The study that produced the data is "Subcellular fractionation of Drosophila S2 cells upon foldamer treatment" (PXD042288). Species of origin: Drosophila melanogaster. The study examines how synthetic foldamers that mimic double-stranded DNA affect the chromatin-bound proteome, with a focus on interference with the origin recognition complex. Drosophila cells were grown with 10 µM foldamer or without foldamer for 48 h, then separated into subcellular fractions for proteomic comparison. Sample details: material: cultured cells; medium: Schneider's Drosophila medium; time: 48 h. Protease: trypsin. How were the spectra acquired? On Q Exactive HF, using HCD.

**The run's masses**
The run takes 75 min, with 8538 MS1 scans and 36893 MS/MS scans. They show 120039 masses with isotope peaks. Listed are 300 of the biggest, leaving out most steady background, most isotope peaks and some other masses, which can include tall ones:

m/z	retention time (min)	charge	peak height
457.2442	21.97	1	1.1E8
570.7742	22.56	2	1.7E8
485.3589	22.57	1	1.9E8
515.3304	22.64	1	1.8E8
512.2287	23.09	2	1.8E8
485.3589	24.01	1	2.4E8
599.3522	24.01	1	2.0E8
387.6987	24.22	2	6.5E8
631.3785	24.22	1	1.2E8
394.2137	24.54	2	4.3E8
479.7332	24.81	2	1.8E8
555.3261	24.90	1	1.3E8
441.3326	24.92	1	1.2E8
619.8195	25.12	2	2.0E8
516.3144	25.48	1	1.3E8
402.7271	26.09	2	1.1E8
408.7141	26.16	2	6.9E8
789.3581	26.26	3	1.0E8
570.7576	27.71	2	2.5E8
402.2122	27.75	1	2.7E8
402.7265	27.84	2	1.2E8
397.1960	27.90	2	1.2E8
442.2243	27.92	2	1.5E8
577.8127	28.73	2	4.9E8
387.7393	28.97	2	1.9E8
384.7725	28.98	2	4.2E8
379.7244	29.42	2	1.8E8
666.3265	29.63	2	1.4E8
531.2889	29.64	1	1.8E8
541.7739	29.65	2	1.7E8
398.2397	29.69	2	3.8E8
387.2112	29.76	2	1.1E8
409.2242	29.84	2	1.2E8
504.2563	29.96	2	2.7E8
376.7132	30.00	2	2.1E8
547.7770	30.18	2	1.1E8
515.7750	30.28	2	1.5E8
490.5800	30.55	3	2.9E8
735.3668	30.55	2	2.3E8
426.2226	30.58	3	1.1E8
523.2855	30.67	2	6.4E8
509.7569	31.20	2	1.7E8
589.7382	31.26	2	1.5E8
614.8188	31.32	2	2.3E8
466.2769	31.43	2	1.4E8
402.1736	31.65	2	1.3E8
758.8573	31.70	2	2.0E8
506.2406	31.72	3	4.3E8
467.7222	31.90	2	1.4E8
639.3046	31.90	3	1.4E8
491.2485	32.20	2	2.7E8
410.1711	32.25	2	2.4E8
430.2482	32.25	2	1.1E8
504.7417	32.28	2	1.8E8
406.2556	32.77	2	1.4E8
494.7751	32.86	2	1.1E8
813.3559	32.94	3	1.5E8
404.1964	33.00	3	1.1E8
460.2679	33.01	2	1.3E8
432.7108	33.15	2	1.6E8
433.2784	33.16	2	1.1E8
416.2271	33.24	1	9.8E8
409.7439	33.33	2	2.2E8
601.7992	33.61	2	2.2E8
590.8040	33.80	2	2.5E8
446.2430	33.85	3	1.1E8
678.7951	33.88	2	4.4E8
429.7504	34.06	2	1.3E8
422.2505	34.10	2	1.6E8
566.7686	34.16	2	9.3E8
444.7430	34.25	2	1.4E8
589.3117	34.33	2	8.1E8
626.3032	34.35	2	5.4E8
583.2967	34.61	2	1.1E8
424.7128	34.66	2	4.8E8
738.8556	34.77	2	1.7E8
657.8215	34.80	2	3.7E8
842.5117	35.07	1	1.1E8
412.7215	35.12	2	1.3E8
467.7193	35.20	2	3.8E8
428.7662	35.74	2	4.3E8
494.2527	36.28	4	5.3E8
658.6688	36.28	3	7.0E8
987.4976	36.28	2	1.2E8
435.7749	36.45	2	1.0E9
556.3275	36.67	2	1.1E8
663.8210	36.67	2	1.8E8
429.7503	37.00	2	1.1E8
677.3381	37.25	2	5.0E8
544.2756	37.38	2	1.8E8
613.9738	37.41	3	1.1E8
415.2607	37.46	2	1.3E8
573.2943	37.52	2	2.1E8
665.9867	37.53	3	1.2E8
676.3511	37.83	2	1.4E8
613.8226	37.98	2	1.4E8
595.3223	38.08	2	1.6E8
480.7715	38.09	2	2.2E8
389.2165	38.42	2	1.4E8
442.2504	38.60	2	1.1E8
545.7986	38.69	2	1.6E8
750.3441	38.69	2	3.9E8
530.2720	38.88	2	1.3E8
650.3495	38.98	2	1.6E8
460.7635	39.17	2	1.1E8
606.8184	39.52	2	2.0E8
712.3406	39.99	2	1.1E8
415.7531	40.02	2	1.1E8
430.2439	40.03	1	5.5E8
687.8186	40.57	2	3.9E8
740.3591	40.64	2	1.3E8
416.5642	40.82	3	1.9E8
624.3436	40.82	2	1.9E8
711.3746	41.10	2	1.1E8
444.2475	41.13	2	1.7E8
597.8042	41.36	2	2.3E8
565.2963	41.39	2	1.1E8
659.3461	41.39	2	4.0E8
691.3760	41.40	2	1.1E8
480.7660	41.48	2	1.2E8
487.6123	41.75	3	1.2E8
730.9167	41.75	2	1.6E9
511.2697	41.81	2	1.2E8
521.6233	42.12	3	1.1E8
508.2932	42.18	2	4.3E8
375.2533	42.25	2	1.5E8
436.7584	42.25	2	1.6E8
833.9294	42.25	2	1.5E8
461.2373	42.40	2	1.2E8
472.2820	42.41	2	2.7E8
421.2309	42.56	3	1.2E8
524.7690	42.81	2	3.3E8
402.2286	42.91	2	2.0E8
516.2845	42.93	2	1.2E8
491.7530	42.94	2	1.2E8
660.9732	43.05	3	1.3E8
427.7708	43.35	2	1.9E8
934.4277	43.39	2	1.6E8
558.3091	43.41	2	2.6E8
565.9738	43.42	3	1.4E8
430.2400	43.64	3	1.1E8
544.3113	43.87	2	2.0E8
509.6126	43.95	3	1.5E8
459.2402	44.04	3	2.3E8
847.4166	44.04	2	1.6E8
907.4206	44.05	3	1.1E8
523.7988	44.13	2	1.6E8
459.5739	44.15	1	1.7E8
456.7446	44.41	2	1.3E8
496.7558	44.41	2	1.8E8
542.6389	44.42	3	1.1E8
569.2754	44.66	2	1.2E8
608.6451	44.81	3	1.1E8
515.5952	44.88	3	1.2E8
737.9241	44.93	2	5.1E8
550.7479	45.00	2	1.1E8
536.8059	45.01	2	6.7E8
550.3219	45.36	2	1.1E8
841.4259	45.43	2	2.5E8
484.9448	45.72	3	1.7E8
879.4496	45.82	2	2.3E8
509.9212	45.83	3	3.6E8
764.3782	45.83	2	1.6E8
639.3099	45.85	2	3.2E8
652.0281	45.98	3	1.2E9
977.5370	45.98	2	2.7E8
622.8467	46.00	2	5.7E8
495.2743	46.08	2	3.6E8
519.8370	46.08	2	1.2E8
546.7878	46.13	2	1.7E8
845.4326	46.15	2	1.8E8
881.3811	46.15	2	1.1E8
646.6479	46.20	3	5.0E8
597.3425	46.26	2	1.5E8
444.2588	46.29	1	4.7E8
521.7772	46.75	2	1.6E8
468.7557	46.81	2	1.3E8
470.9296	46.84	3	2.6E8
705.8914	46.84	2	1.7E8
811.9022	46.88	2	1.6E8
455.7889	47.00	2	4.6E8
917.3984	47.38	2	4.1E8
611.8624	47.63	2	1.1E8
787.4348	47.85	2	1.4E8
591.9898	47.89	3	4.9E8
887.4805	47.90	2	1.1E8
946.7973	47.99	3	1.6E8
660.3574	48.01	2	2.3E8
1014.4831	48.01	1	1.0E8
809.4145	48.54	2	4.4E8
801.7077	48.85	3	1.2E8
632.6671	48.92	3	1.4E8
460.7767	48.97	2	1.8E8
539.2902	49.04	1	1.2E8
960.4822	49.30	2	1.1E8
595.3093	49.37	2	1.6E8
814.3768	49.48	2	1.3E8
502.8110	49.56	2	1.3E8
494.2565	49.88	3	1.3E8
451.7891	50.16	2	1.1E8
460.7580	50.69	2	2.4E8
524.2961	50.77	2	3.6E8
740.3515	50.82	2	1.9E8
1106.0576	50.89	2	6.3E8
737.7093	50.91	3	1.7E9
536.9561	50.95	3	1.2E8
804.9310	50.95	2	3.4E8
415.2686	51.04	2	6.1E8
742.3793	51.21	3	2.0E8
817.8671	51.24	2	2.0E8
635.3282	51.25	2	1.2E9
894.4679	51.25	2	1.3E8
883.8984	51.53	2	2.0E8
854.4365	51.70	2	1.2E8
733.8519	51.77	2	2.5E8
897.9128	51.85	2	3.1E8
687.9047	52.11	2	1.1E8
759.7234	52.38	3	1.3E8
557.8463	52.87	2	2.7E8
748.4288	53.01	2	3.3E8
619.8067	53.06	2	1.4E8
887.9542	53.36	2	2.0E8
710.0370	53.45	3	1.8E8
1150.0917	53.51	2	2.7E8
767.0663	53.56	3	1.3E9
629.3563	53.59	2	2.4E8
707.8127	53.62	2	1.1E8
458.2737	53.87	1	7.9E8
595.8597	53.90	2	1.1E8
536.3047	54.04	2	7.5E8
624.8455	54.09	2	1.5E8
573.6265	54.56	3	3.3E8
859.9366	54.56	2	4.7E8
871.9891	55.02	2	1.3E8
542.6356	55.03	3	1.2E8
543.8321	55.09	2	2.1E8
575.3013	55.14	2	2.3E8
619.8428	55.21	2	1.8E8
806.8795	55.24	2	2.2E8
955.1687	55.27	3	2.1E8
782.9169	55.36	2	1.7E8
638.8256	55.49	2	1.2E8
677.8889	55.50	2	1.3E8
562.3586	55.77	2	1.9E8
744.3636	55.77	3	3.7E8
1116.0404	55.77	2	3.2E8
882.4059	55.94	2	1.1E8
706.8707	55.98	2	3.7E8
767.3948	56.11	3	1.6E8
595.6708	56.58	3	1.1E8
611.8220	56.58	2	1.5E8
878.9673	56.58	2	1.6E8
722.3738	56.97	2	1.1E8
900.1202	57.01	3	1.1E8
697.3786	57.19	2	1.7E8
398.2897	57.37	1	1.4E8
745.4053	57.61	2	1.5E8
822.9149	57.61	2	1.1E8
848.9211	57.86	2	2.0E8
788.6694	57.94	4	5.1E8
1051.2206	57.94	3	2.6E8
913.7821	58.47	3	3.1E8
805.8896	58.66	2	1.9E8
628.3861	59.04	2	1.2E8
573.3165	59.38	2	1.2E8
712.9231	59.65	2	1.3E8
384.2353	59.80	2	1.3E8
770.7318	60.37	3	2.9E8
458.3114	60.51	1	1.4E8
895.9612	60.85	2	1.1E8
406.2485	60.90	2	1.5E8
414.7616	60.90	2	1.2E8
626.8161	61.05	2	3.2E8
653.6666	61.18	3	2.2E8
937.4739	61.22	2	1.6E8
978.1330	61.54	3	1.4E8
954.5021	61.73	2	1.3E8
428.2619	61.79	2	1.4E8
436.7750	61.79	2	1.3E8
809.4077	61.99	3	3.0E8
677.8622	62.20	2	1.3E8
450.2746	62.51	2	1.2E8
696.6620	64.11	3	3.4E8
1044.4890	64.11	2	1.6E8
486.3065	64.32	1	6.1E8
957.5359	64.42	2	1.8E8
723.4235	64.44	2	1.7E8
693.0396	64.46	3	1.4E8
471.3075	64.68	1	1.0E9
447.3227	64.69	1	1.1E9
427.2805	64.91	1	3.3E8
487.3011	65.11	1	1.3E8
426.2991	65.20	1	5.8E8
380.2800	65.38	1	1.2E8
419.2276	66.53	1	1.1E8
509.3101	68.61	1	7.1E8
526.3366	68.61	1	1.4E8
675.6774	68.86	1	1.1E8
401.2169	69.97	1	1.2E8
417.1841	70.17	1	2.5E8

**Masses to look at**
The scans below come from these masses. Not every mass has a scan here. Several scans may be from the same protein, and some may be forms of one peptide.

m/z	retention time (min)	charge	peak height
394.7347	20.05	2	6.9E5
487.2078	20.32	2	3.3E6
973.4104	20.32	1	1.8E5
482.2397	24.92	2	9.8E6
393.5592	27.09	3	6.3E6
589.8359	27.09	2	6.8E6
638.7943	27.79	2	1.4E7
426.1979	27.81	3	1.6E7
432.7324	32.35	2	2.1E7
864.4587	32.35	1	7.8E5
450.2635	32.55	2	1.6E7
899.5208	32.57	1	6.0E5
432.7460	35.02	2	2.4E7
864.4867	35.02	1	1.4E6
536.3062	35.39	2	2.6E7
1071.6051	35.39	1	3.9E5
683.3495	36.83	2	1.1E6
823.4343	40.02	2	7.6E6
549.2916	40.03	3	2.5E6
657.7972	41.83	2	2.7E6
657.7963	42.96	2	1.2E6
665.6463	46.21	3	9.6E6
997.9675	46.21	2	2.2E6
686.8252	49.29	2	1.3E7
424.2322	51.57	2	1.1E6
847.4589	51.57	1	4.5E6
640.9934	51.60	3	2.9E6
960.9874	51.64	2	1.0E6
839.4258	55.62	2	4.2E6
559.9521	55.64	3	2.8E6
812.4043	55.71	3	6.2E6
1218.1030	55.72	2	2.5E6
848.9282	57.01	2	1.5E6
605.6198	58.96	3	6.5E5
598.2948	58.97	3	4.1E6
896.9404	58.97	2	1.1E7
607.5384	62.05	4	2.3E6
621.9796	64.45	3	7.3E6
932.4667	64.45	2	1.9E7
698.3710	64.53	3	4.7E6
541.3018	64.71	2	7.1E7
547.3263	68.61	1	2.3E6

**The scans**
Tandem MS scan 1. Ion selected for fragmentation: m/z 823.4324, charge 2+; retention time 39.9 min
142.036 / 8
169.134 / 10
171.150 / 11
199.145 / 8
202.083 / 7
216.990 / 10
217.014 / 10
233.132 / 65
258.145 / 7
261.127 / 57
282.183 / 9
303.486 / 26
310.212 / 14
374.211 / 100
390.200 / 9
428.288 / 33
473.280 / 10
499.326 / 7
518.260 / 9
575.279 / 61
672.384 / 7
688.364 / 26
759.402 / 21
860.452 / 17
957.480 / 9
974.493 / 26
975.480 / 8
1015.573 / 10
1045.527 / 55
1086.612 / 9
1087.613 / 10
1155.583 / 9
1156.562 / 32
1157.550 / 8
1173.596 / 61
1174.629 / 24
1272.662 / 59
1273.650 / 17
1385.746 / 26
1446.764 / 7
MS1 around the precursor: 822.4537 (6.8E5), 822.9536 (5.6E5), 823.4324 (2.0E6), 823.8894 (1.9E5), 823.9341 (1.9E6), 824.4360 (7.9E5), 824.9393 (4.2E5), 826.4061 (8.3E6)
Call: M[+15.9949]ILVQANTAIGQDQK, 0.99
Identified fragments: a(2) (233.13), y(2)-17 (258.15), b(2) (261.13), b(3)-64 (310.21), b(3) (374.21), y(3) (390.20), b(4) (473.28), y(4) (518.26), y(5) (575.28), b(6) (672.38), y(6) (688.36), y(7) (759.40), y(8) (860.45), y(9)-17 (957.48), y(9) (974.49), y(10) (1045.53), y(11)-18 (1155.58), y(11)-17 (1156.56), y(11) (1173.60), y(12) (1272.66), y(13) (1385.75)

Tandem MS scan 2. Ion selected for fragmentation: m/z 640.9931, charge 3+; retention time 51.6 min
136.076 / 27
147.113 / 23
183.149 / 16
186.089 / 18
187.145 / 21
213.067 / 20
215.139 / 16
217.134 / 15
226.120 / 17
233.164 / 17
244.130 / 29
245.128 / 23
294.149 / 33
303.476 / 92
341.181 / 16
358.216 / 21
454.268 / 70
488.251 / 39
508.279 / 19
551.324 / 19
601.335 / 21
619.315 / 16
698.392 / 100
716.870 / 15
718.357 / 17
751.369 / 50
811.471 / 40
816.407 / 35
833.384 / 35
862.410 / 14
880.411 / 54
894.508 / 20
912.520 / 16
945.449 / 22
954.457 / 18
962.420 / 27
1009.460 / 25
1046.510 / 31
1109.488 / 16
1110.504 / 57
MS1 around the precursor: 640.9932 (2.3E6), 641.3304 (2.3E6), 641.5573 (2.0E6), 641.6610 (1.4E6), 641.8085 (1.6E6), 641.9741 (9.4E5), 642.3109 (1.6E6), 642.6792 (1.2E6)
Call: KDPIPFLTEEDQTLM[+15.9949]K, 0.99
Identified fragments: y(1) (147.11), internal-LT-28 (187.15), internal-LT (215.14), internal-PF-28 (217.13), b(2)-18 (226.12), b(2) (244.13), internal-PF (245.13), y(2) (294.15), b(3) (341.18), internal-IPF (358.22), b(4) (454.27), y(4) (508.28), b(5) (551.32), y(5)-17 (619.32), b(6) (698.39), y(6) (751.37), b(7) (811.47), y(7)-64 (816.41), y(7)-18 (862.41), y(7) (880.41), b(8)-18 (894.51), b(8) (912.52), y(8) (1009.46), y(9)-64 (1046.51), y(9) (1110.50)

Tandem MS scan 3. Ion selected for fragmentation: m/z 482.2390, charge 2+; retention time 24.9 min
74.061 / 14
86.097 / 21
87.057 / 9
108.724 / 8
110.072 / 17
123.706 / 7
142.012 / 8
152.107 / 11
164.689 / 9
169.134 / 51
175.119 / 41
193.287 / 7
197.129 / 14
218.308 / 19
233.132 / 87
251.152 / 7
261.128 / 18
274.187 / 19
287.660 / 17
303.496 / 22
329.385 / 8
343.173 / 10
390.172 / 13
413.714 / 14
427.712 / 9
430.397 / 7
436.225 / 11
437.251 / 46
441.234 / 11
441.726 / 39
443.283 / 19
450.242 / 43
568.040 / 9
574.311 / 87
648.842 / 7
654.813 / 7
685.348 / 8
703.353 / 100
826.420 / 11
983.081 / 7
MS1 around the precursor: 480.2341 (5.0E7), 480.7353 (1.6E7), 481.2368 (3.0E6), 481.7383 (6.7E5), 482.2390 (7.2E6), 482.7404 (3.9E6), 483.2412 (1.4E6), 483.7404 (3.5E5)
Call: M[+15.9949]IEHYVR, 0.99
Identified fragments: immonium L/I (86.10), immonium H (110.07), y(1) (175.12), b(2)-64 (197.13), a(2) (233.13), b(2) (261.13), y(2) (274.19), y(4)^2 (287.66), y(5)-18^2 (343.17), b(3) (390.17), y(3) (437.25), p-64^2 (450.24), y(4) (574.31), y(5)-18 (685.35), y(5) (703.35)

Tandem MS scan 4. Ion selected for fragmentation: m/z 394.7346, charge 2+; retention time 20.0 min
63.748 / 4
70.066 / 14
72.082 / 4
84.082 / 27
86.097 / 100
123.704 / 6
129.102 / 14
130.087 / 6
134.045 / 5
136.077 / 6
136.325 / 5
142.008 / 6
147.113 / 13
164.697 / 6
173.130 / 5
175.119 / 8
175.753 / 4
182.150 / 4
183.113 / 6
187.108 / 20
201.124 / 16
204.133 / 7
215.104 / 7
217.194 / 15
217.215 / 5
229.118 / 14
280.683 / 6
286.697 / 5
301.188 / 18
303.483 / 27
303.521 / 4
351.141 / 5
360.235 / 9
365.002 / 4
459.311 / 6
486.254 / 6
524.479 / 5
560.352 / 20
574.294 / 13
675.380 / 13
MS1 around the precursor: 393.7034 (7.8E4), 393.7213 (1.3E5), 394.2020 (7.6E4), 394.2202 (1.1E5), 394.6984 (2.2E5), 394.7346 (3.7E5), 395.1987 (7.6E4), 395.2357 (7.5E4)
Call: IDTVGRK, 0.99
Identified fragments: immonium V (72.08), immonium K-17 (84.08), immonium L/I (86.10), y(1)-18 (129.10), y(1)-17 (130.09), y(1) (147.11), a(2) (201.12), b(2) (229.12), y(5)^2 (280.68), y(3) (360.24), y(4) (459.31), b(5) (486.25), y(5) (560.35), y(6) (675.38)

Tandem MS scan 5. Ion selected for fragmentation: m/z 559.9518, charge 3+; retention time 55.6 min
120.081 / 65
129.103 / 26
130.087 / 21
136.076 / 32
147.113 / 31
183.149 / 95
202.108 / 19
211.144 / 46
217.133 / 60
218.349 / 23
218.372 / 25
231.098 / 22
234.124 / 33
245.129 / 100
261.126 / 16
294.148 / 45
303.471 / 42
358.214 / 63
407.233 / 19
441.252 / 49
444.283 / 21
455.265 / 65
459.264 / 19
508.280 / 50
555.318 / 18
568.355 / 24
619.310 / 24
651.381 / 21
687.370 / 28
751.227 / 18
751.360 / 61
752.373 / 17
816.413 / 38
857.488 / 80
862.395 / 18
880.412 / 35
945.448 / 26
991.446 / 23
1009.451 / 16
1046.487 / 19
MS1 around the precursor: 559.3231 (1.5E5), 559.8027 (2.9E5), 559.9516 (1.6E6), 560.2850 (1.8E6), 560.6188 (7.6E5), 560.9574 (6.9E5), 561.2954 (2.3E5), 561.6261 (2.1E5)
Compared with scan 2, the neutral mass is about 243.12 Da lighter. Recurring here: scan 2's y(1), y(2), y(4), y(6), y(7) and y(8). Moved by the same mass: scan 2's b(4) to 211.14 (b(2) here), b(6) to 455.27 (b(4) here), b(7) to 568.36 (b(5) here).
Call: PIPFLTEEDQTLM[+15.9949]K, 0.99
Identified fragments: immonium F (120.08), y(1)-18 (129.10), y(1)-17 (130.09), y(1) (147.11), a(2) (183.15), b(2) (211.14), internal-PF-28 (217.13), internal-TE (231.10), internal-PF (245.13), internal-LM[+15.9949] (261.13), y(2) (294.15), internal-IPF (358.21), y(3) (407.23), y(4)-64 (444.28), b(4) (455.27), internal-PFLT (459.26), y(4) (508.28), b(5) (568.36), y(5)-17 (619.31), b(6)-18 (651.38), y(6)-64 (687.37), y(6) (751.36), y(7)-64 (816.41), y(7)-18 (862.40), y(7) (880.41), y(8)-64 (945.45), y(8)-18 (991.45), y(8) (1009.45)

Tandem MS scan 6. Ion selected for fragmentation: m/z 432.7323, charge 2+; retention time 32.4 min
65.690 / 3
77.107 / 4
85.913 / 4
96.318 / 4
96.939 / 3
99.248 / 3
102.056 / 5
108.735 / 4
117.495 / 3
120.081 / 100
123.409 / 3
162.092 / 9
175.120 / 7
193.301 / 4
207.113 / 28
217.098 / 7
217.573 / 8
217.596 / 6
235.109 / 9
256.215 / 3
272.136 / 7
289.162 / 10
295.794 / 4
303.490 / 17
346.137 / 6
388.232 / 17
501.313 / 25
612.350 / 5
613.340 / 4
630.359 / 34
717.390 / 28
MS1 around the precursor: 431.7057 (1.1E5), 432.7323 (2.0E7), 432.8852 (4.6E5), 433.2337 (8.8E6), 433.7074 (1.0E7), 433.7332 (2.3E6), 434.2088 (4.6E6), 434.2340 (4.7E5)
Call: FSELVNR, 0.99
Identified fragments: immonium E (102.06), immonium F (120.08), y(1) (175.12), a(2) (207.11), b(2)-18 (217.10), b(2) (235.11), y(2)-17 (272.14), y(2) (289.16), b(3)-18 (346.14), y(3) (388.23), y(4) (501.31), y(5)-18 (612.35), y(5) (630.36), y(6) (717.39)

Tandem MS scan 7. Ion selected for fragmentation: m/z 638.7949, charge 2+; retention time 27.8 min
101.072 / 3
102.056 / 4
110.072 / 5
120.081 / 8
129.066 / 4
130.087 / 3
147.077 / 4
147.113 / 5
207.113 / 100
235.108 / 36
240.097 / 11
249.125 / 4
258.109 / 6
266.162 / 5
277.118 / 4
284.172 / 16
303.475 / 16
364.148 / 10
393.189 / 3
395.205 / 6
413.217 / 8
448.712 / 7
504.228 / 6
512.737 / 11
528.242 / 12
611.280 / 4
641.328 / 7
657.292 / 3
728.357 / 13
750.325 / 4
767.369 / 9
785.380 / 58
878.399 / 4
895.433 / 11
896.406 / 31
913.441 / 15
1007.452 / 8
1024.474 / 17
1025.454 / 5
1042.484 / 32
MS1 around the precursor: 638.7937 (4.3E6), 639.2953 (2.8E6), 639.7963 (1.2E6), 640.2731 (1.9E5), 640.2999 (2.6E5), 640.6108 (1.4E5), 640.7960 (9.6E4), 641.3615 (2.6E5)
Call: SFEQGSLDEHK, 0.99
Identified fragments: immonium Q (101.07), immonium E (102.06), immonium H (110.07), immonium F (120.08), y(1)-17 (130.09), y(1) (147.11), a(2) (207.11), b(2) (235.11), internal-EQ-18 (240.10), internal-FE-28 (249.13), internal-EQ (258.11), y(2)-18 (266.16), internal-FE (277.12), y(2) (284.17), b(3) (364.15), y(7)^2 (393.19), y(3)-18 (395.21), y(3) (413.22), y(8)-17^2 (448.71), y(9)-18^2 (512.74), y(4) (528.24), y(5) (641.33), y(6) (728.36), y(7)-18 (767.37), y(7) (785.38), y(8)-18 (895.43), y(8)-17 (896.41), y(8) (913.44), y(9)-18 (1024.47), y(9)-17 (1025.45), y(9) (1042.48)

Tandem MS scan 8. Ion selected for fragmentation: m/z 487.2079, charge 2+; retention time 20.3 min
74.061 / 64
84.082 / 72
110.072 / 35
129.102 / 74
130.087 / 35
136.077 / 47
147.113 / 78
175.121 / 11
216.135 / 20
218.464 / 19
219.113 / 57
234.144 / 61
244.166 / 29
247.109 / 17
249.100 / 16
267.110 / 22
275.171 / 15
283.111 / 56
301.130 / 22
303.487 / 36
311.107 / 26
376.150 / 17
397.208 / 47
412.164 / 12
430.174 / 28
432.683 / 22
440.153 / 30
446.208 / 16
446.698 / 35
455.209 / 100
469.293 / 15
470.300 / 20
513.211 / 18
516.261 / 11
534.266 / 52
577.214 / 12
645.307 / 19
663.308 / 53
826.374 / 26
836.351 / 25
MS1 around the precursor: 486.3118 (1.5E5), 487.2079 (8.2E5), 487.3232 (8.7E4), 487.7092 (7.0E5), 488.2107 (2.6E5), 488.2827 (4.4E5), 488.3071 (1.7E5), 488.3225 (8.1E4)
Call: M[+15.9949]YEHYSK, 0.99
Identified fragments: immonium K-17 (84.08), immonium H (110.07), y(1)-18 (129.10), y(1)-17 (130.09), immonium Y (136.08), y(1) (147.11), y(2)-18 (216.14), y(2) (234.14), b(2)-64 (247.11), internal-EH-18 (249.10), internal-EH (267.11), a(2) (283.11), internal-HY (301.13), b(2) (311.11), b(3)-64 (376.15), y(3) (397.21), internal-YEH-18 (412.16), internal-YEH (430.17), b(3) (440.15), p-64^2 (455.21), b(4)-64 (513.21), y(4)-18 (516.26), y(4) (534.27), b(4) (577.21), y(5)-18 (645.31), y(5) (663.31), y(6) (826.37)

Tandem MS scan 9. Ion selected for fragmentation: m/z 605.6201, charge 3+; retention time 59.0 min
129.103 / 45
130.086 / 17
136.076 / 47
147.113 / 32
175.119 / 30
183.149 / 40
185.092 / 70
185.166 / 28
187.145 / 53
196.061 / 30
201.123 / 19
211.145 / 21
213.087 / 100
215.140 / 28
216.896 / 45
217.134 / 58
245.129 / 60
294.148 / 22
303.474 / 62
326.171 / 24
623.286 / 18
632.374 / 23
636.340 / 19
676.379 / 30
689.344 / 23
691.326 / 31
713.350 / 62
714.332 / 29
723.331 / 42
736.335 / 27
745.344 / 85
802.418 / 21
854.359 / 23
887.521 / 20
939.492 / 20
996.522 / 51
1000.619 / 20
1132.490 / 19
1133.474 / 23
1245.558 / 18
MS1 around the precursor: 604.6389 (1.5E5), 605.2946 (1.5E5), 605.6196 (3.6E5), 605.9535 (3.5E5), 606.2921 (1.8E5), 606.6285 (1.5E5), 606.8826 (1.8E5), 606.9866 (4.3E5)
Call: DPIPFLTEEDQTLM[+15.9949]K, carrying a sodium ion in place of a proton (+21.982 Da) at an undetermined site, 0.90
Identified fragments: y(1)-18 (129.10), y(1)-17 (130.09), y(1) (147.11), a(2) (185.09), b(2) (213.09), y(2) (294.15), b(3) (326.17), y(10)^2 (623.29), y(5) (636.34), y(12)-64^2 (713.35), y(12)-18^2 (736.34), y(12)^2 (745.34), y(9) (1132.49), y(10) (1245.56)

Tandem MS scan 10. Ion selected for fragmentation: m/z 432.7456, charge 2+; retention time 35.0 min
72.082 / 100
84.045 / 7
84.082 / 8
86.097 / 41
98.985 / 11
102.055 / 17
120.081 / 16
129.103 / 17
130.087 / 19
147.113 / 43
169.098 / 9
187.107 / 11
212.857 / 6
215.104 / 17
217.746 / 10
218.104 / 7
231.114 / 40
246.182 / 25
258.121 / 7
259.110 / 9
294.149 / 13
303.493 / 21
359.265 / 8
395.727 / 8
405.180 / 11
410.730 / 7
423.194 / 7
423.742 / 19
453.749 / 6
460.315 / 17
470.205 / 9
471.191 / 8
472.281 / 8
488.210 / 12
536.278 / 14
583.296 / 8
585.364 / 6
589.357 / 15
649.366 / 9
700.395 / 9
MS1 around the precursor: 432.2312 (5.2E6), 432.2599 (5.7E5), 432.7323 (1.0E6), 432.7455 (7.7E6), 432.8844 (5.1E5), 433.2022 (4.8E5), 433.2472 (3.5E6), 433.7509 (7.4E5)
Call: QFETIVK, 0.99
Identified fragments: immonium V (72.08), immonium E-18 (84.05), immonium K-17 (84.08), immonium L/I (86.10), immonium E (102.06), immonium F (120.08), y(1)-18 (129.10), y(1)-17 (130.09), y(1) (147.11), y(2) (246.18), b(2)-17 (259.11), y(3) (359.27), b(3) (405.18), p-18^2 (423.74), y(4) (460.32), y(5) (589.36)

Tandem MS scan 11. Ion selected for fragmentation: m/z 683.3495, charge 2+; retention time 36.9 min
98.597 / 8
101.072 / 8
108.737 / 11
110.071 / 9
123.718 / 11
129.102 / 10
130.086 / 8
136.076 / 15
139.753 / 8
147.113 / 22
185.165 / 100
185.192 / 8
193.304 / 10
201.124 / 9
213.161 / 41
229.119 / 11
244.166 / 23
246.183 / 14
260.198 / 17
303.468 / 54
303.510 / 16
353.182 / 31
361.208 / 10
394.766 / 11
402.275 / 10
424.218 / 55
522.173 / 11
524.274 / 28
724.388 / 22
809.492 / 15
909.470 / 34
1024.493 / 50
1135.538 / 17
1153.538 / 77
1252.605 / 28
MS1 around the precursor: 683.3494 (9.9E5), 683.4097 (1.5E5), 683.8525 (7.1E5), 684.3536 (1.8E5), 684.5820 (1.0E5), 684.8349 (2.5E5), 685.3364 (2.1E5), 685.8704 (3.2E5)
Call: IVEN[+0.9840]GQTVYDVK, 0.99
Identified fragments: immonium Q (101.07), y(1)-18 (129.10), y(1)-17 (130.09), immonium Y (136.08), y(1) (147.11), a(2) (185.17), internal-TV (201.12), b(2) (213.16), internal-VE (229.12), y(2) (246.18), y(3) (361.21), y(4) (524.27), y(6) (724.39), y(8) (909.47), y(9) (1024.49), y(10)-18 (1135.54), y(10) (1153.54), y(11) (1252.61)

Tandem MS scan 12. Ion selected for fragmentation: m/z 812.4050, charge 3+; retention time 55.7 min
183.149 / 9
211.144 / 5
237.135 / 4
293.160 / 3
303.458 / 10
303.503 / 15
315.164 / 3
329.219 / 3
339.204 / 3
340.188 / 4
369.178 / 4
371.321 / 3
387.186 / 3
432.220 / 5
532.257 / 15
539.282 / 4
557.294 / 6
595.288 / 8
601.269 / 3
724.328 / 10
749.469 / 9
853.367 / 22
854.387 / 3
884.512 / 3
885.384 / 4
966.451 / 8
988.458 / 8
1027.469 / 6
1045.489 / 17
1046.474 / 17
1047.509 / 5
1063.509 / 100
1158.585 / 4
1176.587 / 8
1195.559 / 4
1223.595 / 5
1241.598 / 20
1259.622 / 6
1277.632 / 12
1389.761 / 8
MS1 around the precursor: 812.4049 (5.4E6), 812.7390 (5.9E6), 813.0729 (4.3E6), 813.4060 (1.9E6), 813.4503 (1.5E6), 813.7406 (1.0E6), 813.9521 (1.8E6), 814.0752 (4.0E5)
Call: LGSVAESTQDGITLPLEEYNGNK, 0.99
Identified fragments: internal-LP-28 (183.15), internal-LP (211.14), internal-GSVA (315.16), b(4)-18 (339.20), internal-PLE (340.19), internal-SVAE (387.19), y(4) (432.22), y(9)^2 (532.26), b(6)-18 (539.28), b(6) (557.29), y(5) (595.29), y(6) (724.33), y(7) (853.37), y(8) (966.45), b(10) (988.46), b(11)-18 (1027.47), b(11) (1045.49), y(9)-17 (1046.47), y(9) (1063.51), b(12) (1158.59), y(10) (1176.59), b(13)-18 (1241.60), b(13) (1259.62), y(11) (1277.63)

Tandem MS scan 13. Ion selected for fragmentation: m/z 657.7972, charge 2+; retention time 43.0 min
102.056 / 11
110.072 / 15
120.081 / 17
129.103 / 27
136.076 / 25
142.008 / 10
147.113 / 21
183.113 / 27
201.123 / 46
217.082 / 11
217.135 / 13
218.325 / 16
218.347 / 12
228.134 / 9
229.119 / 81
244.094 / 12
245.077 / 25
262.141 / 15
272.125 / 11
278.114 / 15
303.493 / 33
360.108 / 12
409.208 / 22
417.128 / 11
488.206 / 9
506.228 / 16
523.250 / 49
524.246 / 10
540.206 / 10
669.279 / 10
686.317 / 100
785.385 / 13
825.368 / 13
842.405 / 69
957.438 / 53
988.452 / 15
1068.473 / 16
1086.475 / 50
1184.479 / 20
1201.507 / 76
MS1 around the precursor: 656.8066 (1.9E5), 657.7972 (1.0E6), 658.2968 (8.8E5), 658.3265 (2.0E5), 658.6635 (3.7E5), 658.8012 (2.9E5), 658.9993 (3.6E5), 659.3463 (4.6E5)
Call: IDEN[+0.9840]GVYNFDK, 0.99
Identified fragments: immonium E (102.06), immonium F (120.08), y(1)-18 (129.10), immonium Y (136.08), y(1) (147.11), a(2) (201.12), internal-DE-28 (217.08), b(2) (229.12), internal-DE (245.08), y(2) (262.14), internal-N[+0.9840]GV (272.13), internal-YN (278.11), internal-DEN[+0.9840] (360.11), y(3) (409.21), internal-DEN[+0.9840]G (417.13), y(4)-17 (506.23), y(4) (523.25), y(5) (686.32), y(6) (785.39), y(7) (842.41), y(8) (957.44), y(9)-18 (1068.47), y(9) (1086.48), y(10)-17 (1184.48), y(10) (1201.51)

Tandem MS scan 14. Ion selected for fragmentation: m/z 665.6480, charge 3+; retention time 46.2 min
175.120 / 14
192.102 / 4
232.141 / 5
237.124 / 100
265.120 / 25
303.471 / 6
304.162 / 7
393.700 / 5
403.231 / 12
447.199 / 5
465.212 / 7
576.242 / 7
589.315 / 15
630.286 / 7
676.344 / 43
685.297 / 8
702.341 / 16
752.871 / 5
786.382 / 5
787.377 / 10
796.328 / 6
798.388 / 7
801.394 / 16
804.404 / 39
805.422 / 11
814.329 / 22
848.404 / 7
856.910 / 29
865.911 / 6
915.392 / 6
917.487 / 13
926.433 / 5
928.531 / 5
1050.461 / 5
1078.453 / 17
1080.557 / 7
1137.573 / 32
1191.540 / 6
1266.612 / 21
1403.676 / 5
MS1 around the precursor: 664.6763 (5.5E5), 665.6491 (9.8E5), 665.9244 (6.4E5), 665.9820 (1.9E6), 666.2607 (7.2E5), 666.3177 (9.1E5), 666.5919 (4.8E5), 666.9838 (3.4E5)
Call: TYEPTHEGYIQSWVER, 0.99
Identified fragments: y(1) (175.12), a(2) (237.12), b(2) (265.12), y(2) (304.16), y(6)-18^2 (393.70), y(3) (403.23), internal-EPTH (465.21), y(4) (589.32), y(5) (676.34), internal-PTHEGY (685.30), y(11)^2 (702.34), y(12)^2 (752.87), y(6)-17 (787.38), y(13)^2 (801.39), y(6) (804.40), y(14)-18^2 (856.91), y(14)^2 (865.91), b(8) (915.39), y(7) (917.49), a(9) (1050.46), b(9) (1078.45), y(8) (1080.56), y(9) (1137.57), b(10) (1191.54), y(10) (1266.61), y(11) (1403.68)

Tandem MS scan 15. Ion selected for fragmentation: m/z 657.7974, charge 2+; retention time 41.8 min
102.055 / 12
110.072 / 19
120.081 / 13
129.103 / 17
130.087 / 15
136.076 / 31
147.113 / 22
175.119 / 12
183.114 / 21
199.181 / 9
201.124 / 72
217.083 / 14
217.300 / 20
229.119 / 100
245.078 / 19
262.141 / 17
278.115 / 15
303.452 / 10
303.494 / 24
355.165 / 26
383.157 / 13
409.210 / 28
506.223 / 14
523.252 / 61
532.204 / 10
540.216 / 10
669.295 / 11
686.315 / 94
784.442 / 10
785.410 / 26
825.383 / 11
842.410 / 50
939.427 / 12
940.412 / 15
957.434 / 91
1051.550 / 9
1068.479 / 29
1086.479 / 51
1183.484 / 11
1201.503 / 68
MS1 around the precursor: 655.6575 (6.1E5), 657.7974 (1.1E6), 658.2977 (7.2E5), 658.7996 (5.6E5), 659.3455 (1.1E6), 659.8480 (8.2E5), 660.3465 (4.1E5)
Same precursor as scan 13. Shared peaks include scan 13's y(2), y(3), y(4), y(5), y(7), y(8), y(9) and y(10).
Call: IDEN[+0.9840]GVYNFDK, 0.99
Identified fragments: immonium E (102.06), immonium F (120.08), y(1)-18 (129.10), y(1)-17 (130.09), immonium Y (136.08), y(1) (147.11), a(2) (201.12), internal-DE-28 (217.08), b(2) (229.12), internal-DE (245.08), y(2) (262.14), internal-YN (278.12), y(3) (409.21), y(4)-17 (506.22), y(4) (523.25), y(5)-17 (669.30), y(5) (686.32), y(7)-17 (825.38), y(7) (842.41), y(8)-18 (939.43), y(8)-17 (940.41), y(8) (957.43), y(9) (1086.48), y(10)-18 (1183.48), y(10) (1201.50)

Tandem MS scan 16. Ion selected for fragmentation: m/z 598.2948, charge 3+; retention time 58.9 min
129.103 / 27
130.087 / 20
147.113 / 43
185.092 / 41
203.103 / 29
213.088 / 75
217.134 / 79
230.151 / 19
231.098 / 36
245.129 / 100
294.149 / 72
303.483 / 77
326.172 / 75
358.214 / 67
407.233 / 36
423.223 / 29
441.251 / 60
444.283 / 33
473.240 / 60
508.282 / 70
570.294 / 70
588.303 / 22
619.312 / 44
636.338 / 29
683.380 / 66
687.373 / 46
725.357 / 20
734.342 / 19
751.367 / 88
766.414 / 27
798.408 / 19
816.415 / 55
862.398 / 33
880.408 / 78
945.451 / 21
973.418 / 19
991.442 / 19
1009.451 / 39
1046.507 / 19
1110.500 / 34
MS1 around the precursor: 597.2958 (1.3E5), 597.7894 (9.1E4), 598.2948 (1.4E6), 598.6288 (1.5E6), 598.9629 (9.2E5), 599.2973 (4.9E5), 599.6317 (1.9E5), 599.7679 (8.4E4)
Compared with scan 9, the neutral mass is about 21.98 Da lighter. The peaks in common include scan 9's b(2), b(3), y(1), y(2) and y(5). Moved by the same mass: that scan's y(9) to 1110.50.
Call: DPIPFLTEEDQTLM[+15.9949]K, 0.95
Identified fragments: y(1)-18 (129.10), y(1)-17 (130.09), y(1) (147.11), a(2) (185.09), internal-TE-28 (203.10), b(2) (213.09), internal-PF-28 (217.13), y(2)-64 (230.15), internal-TE (231.10), internal-PF (245.13), y(2) (294.15), b(3) (326.17), internal-IPF (358.21), y(3) (407.23), b(4) (423.22), y(4)-64 (444.28), y(4) (508.28), b(5) (570.29), internal-PFLTE (588.30), y(5)-17 (619.31), y(5) (636.34), b(6) (683.38), y(6)-64 (687.37), y(12)-18^2 (725.36), y(6) (751.37), b(7)-18 (766.41), y(7)-64 (816.42), y(7)-18 (862.40), y(7) (880.41), y(8)-64 (945.45), y(8)-18 (991.44), y(8) (1009.45), y(9)-64 (1046.51), y(9) (1110.50)

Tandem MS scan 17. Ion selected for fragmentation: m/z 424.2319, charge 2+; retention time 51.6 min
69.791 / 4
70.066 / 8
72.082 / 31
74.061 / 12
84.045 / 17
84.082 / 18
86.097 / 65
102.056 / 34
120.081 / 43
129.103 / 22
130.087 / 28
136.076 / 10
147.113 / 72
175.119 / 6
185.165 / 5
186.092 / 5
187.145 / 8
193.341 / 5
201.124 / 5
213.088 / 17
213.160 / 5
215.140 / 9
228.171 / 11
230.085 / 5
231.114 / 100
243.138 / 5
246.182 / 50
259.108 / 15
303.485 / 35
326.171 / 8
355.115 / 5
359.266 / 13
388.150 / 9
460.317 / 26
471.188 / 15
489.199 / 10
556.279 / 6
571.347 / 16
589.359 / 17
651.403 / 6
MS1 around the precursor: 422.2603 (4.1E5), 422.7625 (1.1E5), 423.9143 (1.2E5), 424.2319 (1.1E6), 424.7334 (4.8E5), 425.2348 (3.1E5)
Against scan 10, the neutral mass is about 17.03 Da lighter. Recurring here: scan 10's y(1), y(2), y(3), y(4) and y(5). Moved by the same mass: scan 10's b(3) to 388.15.
Call: [-17.0265]-QFETIVK, 0.99
Identified fragments: immonium V (72.08), immonium T (74.06), a(1) (84.05), immonium K-17 (84.08), immonium L/I (86.10), immonium E (102.06), immonium F (120.08), y(1)-18 (129.10), y(1)-17 (130.09), y(1) (147.11), internal-IV-28 (185.17), internal-TI-28 (187.15), internal-IV (213.16), internal-TI (215.14), y(2)-18 (228.17), a(2) (231.11), y(2) (246.18), b(2) (259.11), y(3) (359.27), b(3) (388.15), y(4) (460.32), b(4)-18 (471.19), b(4) (489.20), y(5)-18 (571.35), y(5) (589.36)

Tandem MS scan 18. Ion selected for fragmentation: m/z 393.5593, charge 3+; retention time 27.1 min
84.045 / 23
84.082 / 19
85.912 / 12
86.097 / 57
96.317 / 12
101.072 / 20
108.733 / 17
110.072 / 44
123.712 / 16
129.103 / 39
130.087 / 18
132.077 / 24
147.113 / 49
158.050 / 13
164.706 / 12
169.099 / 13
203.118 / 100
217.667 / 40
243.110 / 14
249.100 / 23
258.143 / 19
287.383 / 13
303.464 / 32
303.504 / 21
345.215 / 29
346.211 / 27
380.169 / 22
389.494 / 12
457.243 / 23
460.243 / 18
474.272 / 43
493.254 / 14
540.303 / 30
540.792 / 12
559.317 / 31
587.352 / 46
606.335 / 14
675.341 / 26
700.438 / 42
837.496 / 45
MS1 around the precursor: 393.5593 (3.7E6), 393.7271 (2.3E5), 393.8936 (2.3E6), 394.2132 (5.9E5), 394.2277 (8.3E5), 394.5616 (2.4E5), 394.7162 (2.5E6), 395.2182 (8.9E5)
Call: VNQHLLQAQK, 0.99
Identified fragments: immonium Q-17 (84.05), immonium K-17 (84.08), immonium L/I (86.10), immonium Q (101.07), immonium H (110.07), y(1)-18 (129.10), y(1)-17 (130.09), y(1) (147.11), internal-NQ (243.11), y(2)-17 (258.14), y(3) (346.21), internal-NQH (380.17), y(4)-17 (457.24), y(4) (474.27), internal-NQHL (493.25), y(9)^2 (540.30), y(5) (587.35), y(6) (700.44), y(7) (837.50)

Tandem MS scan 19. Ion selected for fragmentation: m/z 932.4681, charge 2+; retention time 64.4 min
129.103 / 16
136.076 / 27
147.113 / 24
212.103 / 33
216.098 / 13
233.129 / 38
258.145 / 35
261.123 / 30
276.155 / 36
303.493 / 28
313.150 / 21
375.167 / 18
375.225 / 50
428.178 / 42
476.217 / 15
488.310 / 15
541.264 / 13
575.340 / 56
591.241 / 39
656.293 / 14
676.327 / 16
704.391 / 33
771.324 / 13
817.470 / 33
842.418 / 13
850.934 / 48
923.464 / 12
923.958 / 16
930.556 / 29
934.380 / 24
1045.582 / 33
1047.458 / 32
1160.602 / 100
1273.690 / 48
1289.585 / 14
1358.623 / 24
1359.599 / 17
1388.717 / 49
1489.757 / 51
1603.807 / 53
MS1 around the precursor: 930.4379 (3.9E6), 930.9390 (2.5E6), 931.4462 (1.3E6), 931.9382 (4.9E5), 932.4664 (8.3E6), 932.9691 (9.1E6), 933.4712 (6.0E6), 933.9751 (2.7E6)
Call: YPNTDIDDLLESIVEK, 0.99
Identified fragments: y(1)-18 (129.10), immonium Y (136.08), y(1) (147.11), internal-PN (212.10), internal-NT (216.10), a(2) (233.13), y(2)-18 (258.15), b(2) (261.12), y(2) (276.16), internal-PNT (313.15), b(3) (375.17), y(3) (375.23), internal-PNTD (428.18), b(4) (476.22), y(4) (488.31), internal-PNTDI (541.26), y(5) (575.34), b(5) (591.24), internal-PNTDID (656.29), y(6) (704.39), y(7) (817.47), y(15)-17^2 (842.42), y(15)^2 (850.93), p-18^2 (923.46), p-17^2 (923.96), y(8) (930.56), b(8) (934.38), y(9) (1045.58), b(9) (1047.46), y(10) (1160.60), y(11) (1273.69), b(11) (1289.59), b(12)-18 (1358.62), b(12)-17 (1359.60), y(12) (1388.72), y(13) (1489.76), y(14) (1603.81)

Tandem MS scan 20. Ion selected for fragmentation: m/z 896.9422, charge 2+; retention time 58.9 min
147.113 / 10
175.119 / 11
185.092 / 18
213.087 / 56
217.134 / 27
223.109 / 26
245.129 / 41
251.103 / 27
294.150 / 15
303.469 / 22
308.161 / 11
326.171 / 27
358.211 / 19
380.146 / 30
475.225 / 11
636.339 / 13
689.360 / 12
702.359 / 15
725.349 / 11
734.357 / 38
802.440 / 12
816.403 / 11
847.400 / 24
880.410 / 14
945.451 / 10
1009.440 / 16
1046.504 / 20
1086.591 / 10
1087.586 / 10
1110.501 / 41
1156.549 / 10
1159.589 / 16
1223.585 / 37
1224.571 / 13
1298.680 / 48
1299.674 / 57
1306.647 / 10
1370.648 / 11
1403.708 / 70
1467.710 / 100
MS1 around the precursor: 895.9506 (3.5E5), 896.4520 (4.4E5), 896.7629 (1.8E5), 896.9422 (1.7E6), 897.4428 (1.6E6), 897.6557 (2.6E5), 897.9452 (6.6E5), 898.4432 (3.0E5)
The same neutral mass as scan 16, at another charge and at about the same time. Shared peaks include scan 16's b(2), b(3), y(1), y(2), y(5), y(7) and y(9).
Call: DPIPFLTEEDQTLM[+15.9949]K, 0.99
Identified fragments: y(1) (147.11), a(2) (185.09), b(2) (213.09), internal-PF-28 (217.13), internal-PF (245.13), y(2) (294.15), b(3)-18 (308.16), b(3) (326.17), internal-IPF (358.21), y(5) (636.34), y(12)-64^2 (702.36), y(12)-18^2 (725.35), y(12)^2 (734.36), y(7) (880.41), y(8)-64 (945.45), y(9)-64 (1046.50), y(9) (1110.50), y(10)-64 (1159.59), y(10) (1223.59), y(11)-64 (1306.65), y(11) (1370.65), y(12)-64 (1403.71), y(12) (1467.71)

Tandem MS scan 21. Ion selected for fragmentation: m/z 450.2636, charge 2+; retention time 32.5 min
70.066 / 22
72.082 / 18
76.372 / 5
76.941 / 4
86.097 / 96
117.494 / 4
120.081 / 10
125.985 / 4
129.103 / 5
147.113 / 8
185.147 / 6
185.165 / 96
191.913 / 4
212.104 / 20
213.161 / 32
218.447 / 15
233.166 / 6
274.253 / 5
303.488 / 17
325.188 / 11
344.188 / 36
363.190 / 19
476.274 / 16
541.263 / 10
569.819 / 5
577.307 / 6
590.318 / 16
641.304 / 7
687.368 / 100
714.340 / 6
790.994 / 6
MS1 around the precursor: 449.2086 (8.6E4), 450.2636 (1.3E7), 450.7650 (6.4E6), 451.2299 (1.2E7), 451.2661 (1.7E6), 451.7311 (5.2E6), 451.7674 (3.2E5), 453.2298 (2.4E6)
Call: IVPNLSEK, 0.99
Identified fragments: immonium P (70.07), immonium V (72.08), immonium L/I (86.10), y(1)-18 (129.10), y(1) (147.11), a(2) (185.17), internal-PN (212.10), b(2) (213.16), internal-PNL (325.19), y(6)^2 (344.19), y(3) (363.19), y(4) (476.27), internal-PNLSE (541.26), y(5) (590.32), y(6) (687.37)

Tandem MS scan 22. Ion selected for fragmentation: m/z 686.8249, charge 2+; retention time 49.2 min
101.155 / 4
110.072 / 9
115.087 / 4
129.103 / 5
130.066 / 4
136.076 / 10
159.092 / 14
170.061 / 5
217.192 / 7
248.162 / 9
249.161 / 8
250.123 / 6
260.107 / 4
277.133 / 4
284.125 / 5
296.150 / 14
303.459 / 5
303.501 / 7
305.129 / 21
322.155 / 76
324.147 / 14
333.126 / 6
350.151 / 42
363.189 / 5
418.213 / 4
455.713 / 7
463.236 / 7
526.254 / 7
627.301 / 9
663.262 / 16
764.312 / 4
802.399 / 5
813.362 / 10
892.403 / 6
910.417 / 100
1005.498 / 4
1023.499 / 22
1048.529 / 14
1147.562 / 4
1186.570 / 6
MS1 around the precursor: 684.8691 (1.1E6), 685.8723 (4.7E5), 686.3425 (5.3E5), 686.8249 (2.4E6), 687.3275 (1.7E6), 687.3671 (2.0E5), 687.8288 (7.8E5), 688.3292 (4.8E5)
Call: WYLPGETYDTK, 0.99
Identified fragments: y(1)-18 (129.10), immonium Y (136.08), immonium W (159.09), y(2) (248.16), internal-PGE (284.13), a(2) (322.16), b(2) (350.15), y(3) (363.19), y(8)^2 (455.71), b(3) (463.24), y(4) (526.25), y(5) (627.30), internal-PGETYD (663.26), y(7) (813.36), y(8)-18 (892.40), y(8) (910.42), y(9)-18 (1005.50), y(9) (1023.50), y(10) (1186.57)

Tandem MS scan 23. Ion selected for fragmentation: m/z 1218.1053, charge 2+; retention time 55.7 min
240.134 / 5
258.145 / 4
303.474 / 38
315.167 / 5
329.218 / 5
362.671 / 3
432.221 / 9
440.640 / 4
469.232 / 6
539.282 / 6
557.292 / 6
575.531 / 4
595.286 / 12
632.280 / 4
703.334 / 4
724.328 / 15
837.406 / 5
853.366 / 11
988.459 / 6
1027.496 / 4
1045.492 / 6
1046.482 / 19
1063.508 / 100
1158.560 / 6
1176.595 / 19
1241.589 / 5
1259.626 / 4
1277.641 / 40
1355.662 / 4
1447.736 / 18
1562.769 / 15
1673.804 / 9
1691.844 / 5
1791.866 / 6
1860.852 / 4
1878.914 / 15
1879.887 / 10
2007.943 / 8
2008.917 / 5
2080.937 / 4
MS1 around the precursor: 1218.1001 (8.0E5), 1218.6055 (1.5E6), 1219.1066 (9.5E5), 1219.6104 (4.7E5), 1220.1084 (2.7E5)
The same neutral mass as scan 12, in a different charge state and at about the same time. Shared peaks include that scan's b(13), y(4), y(5), y(6), y(7), y(9), y(10) and y(11).
Call: LGSVAESTQDGITLPLEEYNGNK, 0.99
Identified fragments: b(3)-18 (240.13), b(3) (258.15), internal-GSVA (315.17), y(4) (432.22), internal-PLEE (469.23), b(6)-18 (539.28), b(6) (557.29), y(5) (595.29), y(6) (724.33), y(15)-17^2 (837.41), y(7) (853.37), b(10) (988.46), b(11) (1045.49), y(9)-17 (1046.48), y(9) (1063.51), b(12) (1158.56), y(10) (1176.60), b(13)-18 (1241.59), b(13) (1259.63), y(11) (1277.64), b(14)-17 (1355.66), y(13) (1447.74), y(14) (1562.77), y(15)-17 (1673.80), y(16) (1791.87), y(17) (1878.91), y(18) (2007.94)

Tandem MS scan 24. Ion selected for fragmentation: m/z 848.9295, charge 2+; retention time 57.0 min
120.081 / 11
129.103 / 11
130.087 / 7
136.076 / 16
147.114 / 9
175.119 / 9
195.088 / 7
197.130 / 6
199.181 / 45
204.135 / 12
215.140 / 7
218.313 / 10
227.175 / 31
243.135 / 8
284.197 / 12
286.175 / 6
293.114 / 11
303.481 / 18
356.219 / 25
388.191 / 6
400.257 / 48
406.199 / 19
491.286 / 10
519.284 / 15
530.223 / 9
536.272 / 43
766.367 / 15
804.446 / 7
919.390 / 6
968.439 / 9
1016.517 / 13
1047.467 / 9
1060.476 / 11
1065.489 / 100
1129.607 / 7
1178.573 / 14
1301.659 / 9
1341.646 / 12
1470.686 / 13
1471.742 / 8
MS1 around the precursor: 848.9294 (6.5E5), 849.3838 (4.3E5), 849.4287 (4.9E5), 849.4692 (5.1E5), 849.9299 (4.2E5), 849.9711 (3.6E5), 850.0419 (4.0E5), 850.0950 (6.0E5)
Call: LIEYLPW[+15.9949]TEPYEK, 0.75
Identified fragments: y(1)-18 (129.10), y(1)-17 (130.09), immonium Y (136.08), y(1) (147.11), a(2) (199.18), internal-IE-28 (215.14), b(2) (227.18), internal-IE (243.14), internal-EY (293.11), b(3) (356.22), internal-IEY-18 (388.19), internal-IEY (406.20), a(4) (491.29), b(4) (519.28), internal-PW[+15.9949]TE (530.22), y(4) (536.27), y(6) (766.37), y(7) (968.44), y(8)-18 (1047.47), y(8) (1065.49), y(9) (1178.57), y(10) (1341.65), y(11) (1470.69)

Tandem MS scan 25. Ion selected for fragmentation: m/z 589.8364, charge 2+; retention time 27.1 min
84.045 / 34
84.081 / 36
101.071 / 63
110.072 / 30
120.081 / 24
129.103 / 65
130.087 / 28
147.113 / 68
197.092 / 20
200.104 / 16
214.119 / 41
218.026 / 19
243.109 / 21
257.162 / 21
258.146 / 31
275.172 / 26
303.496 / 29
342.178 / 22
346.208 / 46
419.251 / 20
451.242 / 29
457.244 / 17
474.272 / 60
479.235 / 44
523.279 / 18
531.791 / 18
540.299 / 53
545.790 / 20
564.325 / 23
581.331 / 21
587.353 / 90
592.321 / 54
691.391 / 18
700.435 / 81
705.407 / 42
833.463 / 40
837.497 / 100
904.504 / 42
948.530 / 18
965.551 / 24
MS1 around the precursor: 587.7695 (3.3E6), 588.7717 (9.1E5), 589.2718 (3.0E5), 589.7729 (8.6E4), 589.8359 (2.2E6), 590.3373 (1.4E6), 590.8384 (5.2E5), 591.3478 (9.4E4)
The same neutral mass as scan 18, in a different charge state and at about the same time. Shared peaks include that scan's y(1), y(3), y(4), y(5), y(6), y(7) and y(9)^2.
Call: VNQHLLQAQK, 0.99
Identified fragments: immonium Q-17 (84.05), immonium K-17 (84.08), immonium Q (101.07), immonium H (110.07), y(1)-18 (129.10), y(1)-17 (130.09), y(1) (147.11), b(2)-17 (197.09), internal-QA (200.10), b(2) (214.12), internal-NQ (243.11), y(2)-18 (257.16), y(2)-17 (258.15), y(2) (275.17), b(3) (342.18), y(3) (346.21), y(7)^2 (419.25), a(4) (451.24), y(4)-17 (457.24), y(4) (474.27), b(4) (479.24), y(9)-17^2 (531.79), y(9)^2 (540.30), a(5) (564.33), p-17^2 (581.33), y(5) (587.35), b(5) (592.32), y(6) (700.44), b(6) (705.41), b(7) (833.46), y(7) (837.50), b(8) (904.50), y(8)-17 (948.53), y(8) (965.55)

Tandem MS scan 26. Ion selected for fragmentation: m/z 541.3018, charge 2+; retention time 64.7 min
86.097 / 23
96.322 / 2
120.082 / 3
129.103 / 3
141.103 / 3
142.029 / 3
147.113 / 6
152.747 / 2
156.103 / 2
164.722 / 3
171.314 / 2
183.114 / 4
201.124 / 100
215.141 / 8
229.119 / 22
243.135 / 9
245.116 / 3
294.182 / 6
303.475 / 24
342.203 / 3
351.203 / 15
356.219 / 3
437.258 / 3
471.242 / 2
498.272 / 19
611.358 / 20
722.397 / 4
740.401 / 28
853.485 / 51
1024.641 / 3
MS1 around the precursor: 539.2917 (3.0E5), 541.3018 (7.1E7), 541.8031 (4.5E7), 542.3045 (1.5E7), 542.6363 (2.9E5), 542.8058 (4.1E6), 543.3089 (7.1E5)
Call: DILEIFGFK, 0.99
Identified fragments: immonium L/I (86.10), immonium F (120.08), y(1)-18 (129.10), y(1) (147.11), a(2) (201.12), internal-LE-28 (215.14), b(2) (229.12), internal-LE (243.14), y(2) (294.18), b(3) (342.20), y(3) (351.20), internal-ILE (356.22), b(4) (471.24), y(4) (498.27), y(5) (611.36), y(6)-18 (722.40), y(6) (740.40), y(7) (853.49)

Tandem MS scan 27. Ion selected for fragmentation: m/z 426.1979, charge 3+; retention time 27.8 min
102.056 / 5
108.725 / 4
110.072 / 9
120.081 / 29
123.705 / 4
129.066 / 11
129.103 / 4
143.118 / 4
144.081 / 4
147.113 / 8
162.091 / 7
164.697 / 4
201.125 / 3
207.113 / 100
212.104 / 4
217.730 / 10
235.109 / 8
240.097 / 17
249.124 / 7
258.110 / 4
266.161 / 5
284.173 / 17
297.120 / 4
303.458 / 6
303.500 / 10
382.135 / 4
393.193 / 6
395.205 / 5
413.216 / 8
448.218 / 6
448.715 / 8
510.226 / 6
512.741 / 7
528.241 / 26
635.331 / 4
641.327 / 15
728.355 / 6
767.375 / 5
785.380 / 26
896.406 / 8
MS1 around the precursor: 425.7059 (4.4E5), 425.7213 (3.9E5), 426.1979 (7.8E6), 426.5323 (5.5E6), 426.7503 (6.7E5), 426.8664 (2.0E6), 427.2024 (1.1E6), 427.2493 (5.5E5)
Same neutral mass as scan 7, in a different charge state and at about the same time. Shared peaks include scan 7's y(1), y(2), y(3), y(4), y(5), y(6), y(7) and y(7)^2.
Call: SFEQGSLDEHK, 0.99
Identified fragments: immonium E (102.06), immonium H (110.07), immonium F (120.08), y(1)-18 (129.10), y(1) (147.11), internal-SL (201.13), y(3)^2 (207.11), b(2) (235.11), internal-EQ-18 (240.10), internal-EQ (258.11), y(2)-18 (266.16), y(2) (284.17), internal-DEH (382.14), y(7)^2 (393.19), y(3)-18 (395.21), y(3) (413.22), y(8)-18^2 (448.22), y(8)-17^2 (448.72), y(9)-18^2 (512.74), y(4) (528.24), y(5) (641.33), y(6) (728.36), y(7)-18 (767.38), y(7) (785.38), y(8)-17 (896.41)

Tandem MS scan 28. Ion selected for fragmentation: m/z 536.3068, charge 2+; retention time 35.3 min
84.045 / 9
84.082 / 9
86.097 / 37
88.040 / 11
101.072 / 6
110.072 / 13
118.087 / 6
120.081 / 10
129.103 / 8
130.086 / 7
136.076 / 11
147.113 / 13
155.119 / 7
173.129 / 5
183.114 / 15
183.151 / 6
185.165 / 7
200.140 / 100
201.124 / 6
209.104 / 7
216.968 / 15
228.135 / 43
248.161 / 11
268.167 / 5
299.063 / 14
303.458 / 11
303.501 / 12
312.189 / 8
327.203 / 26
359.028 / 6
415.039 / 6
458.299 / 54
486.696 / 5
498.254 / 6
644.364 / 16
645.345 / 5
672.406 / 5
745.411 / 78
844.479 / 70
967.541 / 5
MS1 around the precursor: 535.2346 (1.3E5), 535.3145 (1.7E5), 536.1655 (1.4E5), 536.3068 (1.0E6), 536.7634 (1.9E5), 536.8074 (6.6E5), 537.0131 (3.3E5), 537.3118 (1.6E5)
Call: NLVTGEPITK, 0.99
Identified fragments: immonium E-18 (84.05), immonium K-17 (84.08), immonium L/I (86.10), y(1)-18 (129.10), y(1)-17 (130.09), y(1) (147.11), internal-VT-28 (173.13), internal-VT-18 (183.11), a(2) (200.14), internal-VT (201.12), b(2) (228.14), y(2) (248.16), b(3) (327.20), y(4) (458.30), y(6) (644.36), y(7) (745.41), y(8) (844.48)

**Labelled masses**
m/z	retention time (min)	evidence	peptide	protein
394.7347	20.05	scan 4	IDTVGRK	DppIII
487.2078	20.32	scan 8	M[+15.9949]YEHYSK	DppIII
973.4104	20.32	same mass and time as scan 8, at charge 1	M[+15.9949]YEHYSK	DppIII
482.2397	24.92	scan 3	M[+15.9949]IEHYVR	DppIII
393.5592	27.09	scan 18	VNQHLLQAQK	DppIII
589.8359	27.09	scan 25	VNQHLLQAQK	DppIII
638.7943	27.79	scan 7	SFEQGSLDEHK	DppIII
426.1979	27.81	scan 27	SFEQGSLDEHK	DppIII
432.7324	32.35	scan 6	FSELVNR	DppIII
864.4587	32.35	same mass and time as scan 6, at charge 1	FSELVNR	DppIII
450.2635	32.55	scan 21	IVPNLSEK	DppIII
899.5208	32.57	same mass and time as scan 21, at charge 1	IVPNLSEK	DppIII
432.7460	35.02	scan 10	QFETIVK	DppIII
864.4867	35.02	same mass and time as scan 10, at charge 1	QFETIVK	DppIII
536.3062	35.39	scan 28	NLVTGEPITK	DppIII
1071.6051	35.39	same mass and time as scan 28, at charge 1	NLVTGEPITK	DppIII
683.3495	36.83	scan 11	IVEN[+0.9840]GQTVYDVK	DppIII
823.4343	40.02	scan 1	M[+15.9949]ILVQANTAIGQDQK	DppIII
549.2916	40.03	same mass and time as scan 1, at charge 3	M[+15.9949]ILVQANTAIGQDQK	DppIII
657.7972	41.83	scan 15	IDEN[+0.9840]GVYNFDK	DppIII
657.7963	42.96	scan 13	IDEN[+0.9840]GVYNFDK	DppIII
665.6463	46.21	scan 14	TYEPTHEGYIQSWVER	DppIII
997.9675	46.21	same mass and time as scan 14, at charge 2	TYEPTHEGYIQSWVER	DppIII
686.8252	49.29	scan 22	WYLPGETYDTK	DppIII
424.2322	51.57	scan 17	[-17.0265]-QFETIVK	DppIII
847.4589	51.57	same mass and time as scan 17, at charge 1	[-17.0265]-QFETIVK	DppIII
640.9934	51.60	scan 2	KDPIPFLTEEDQTLM[+15.9949]K	DppIII
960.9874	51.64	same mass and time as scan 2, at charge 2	KDPIPFLTEEDQTLM[+15.9949]K	DppIII
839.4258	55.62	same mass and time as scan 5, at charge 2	PIPFLTEEDQTLM[+15.9949]K	DppIII
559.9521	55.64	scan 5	PIPFLTEEDQTLM[+15.9949]K	DppIII
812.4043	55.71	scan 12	LGSVAESTQDGITLPLEEYNGNK	DppIII
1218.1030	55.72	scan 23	LGSVAESTQDGITLPLEEYNGNK	DppIII
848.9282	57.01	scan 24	LIEYLPW[+15.9949]TEPYEK (uncertain)	DppIII, if the peptide is right
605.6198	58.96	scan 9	DPIPFLTEEDQTLM[+15.9949]K and a sodium ion in place of a proton (+21.982 Da), position not fixed by the fragments	DppIII
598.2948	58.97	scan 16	DPIPFLTEEDQTLM[+15.9949]K	DppIII
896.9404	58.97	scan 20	DPIPFLTEEDQTLM[+15.9949]K	DppIII
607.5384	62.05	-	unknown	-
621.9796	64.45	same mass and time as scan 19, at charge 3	YPNTDIDDLLESIVEK	DppIII
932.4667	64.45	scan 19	YPNTDIDDLLESIVEK	DppIII
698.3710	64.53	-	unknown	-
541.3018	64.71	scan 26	DILEIFGFK	DppIII
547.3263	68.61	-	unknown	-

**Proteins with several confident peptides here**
- Scans 1, 2, 3, 4, 5, 6, 7, 8, 9, 10, 11, 12, 13, 14, 15, 16, 17, 18, 19, 20, 21, 22, 23, 25, 26, 27 and 28: 20 peptides of Dipeptidyl peptidase 3 (DppIII, Q9VHR8). These scans cover residues 179-193, 267-301, 316-325, 335-352, 401-407, 477-492, 519-529, 534-554, 579-587, 665-671, 695-701, 725-739 and 744-775 of its 786 residues. Scan 24 may belong here too.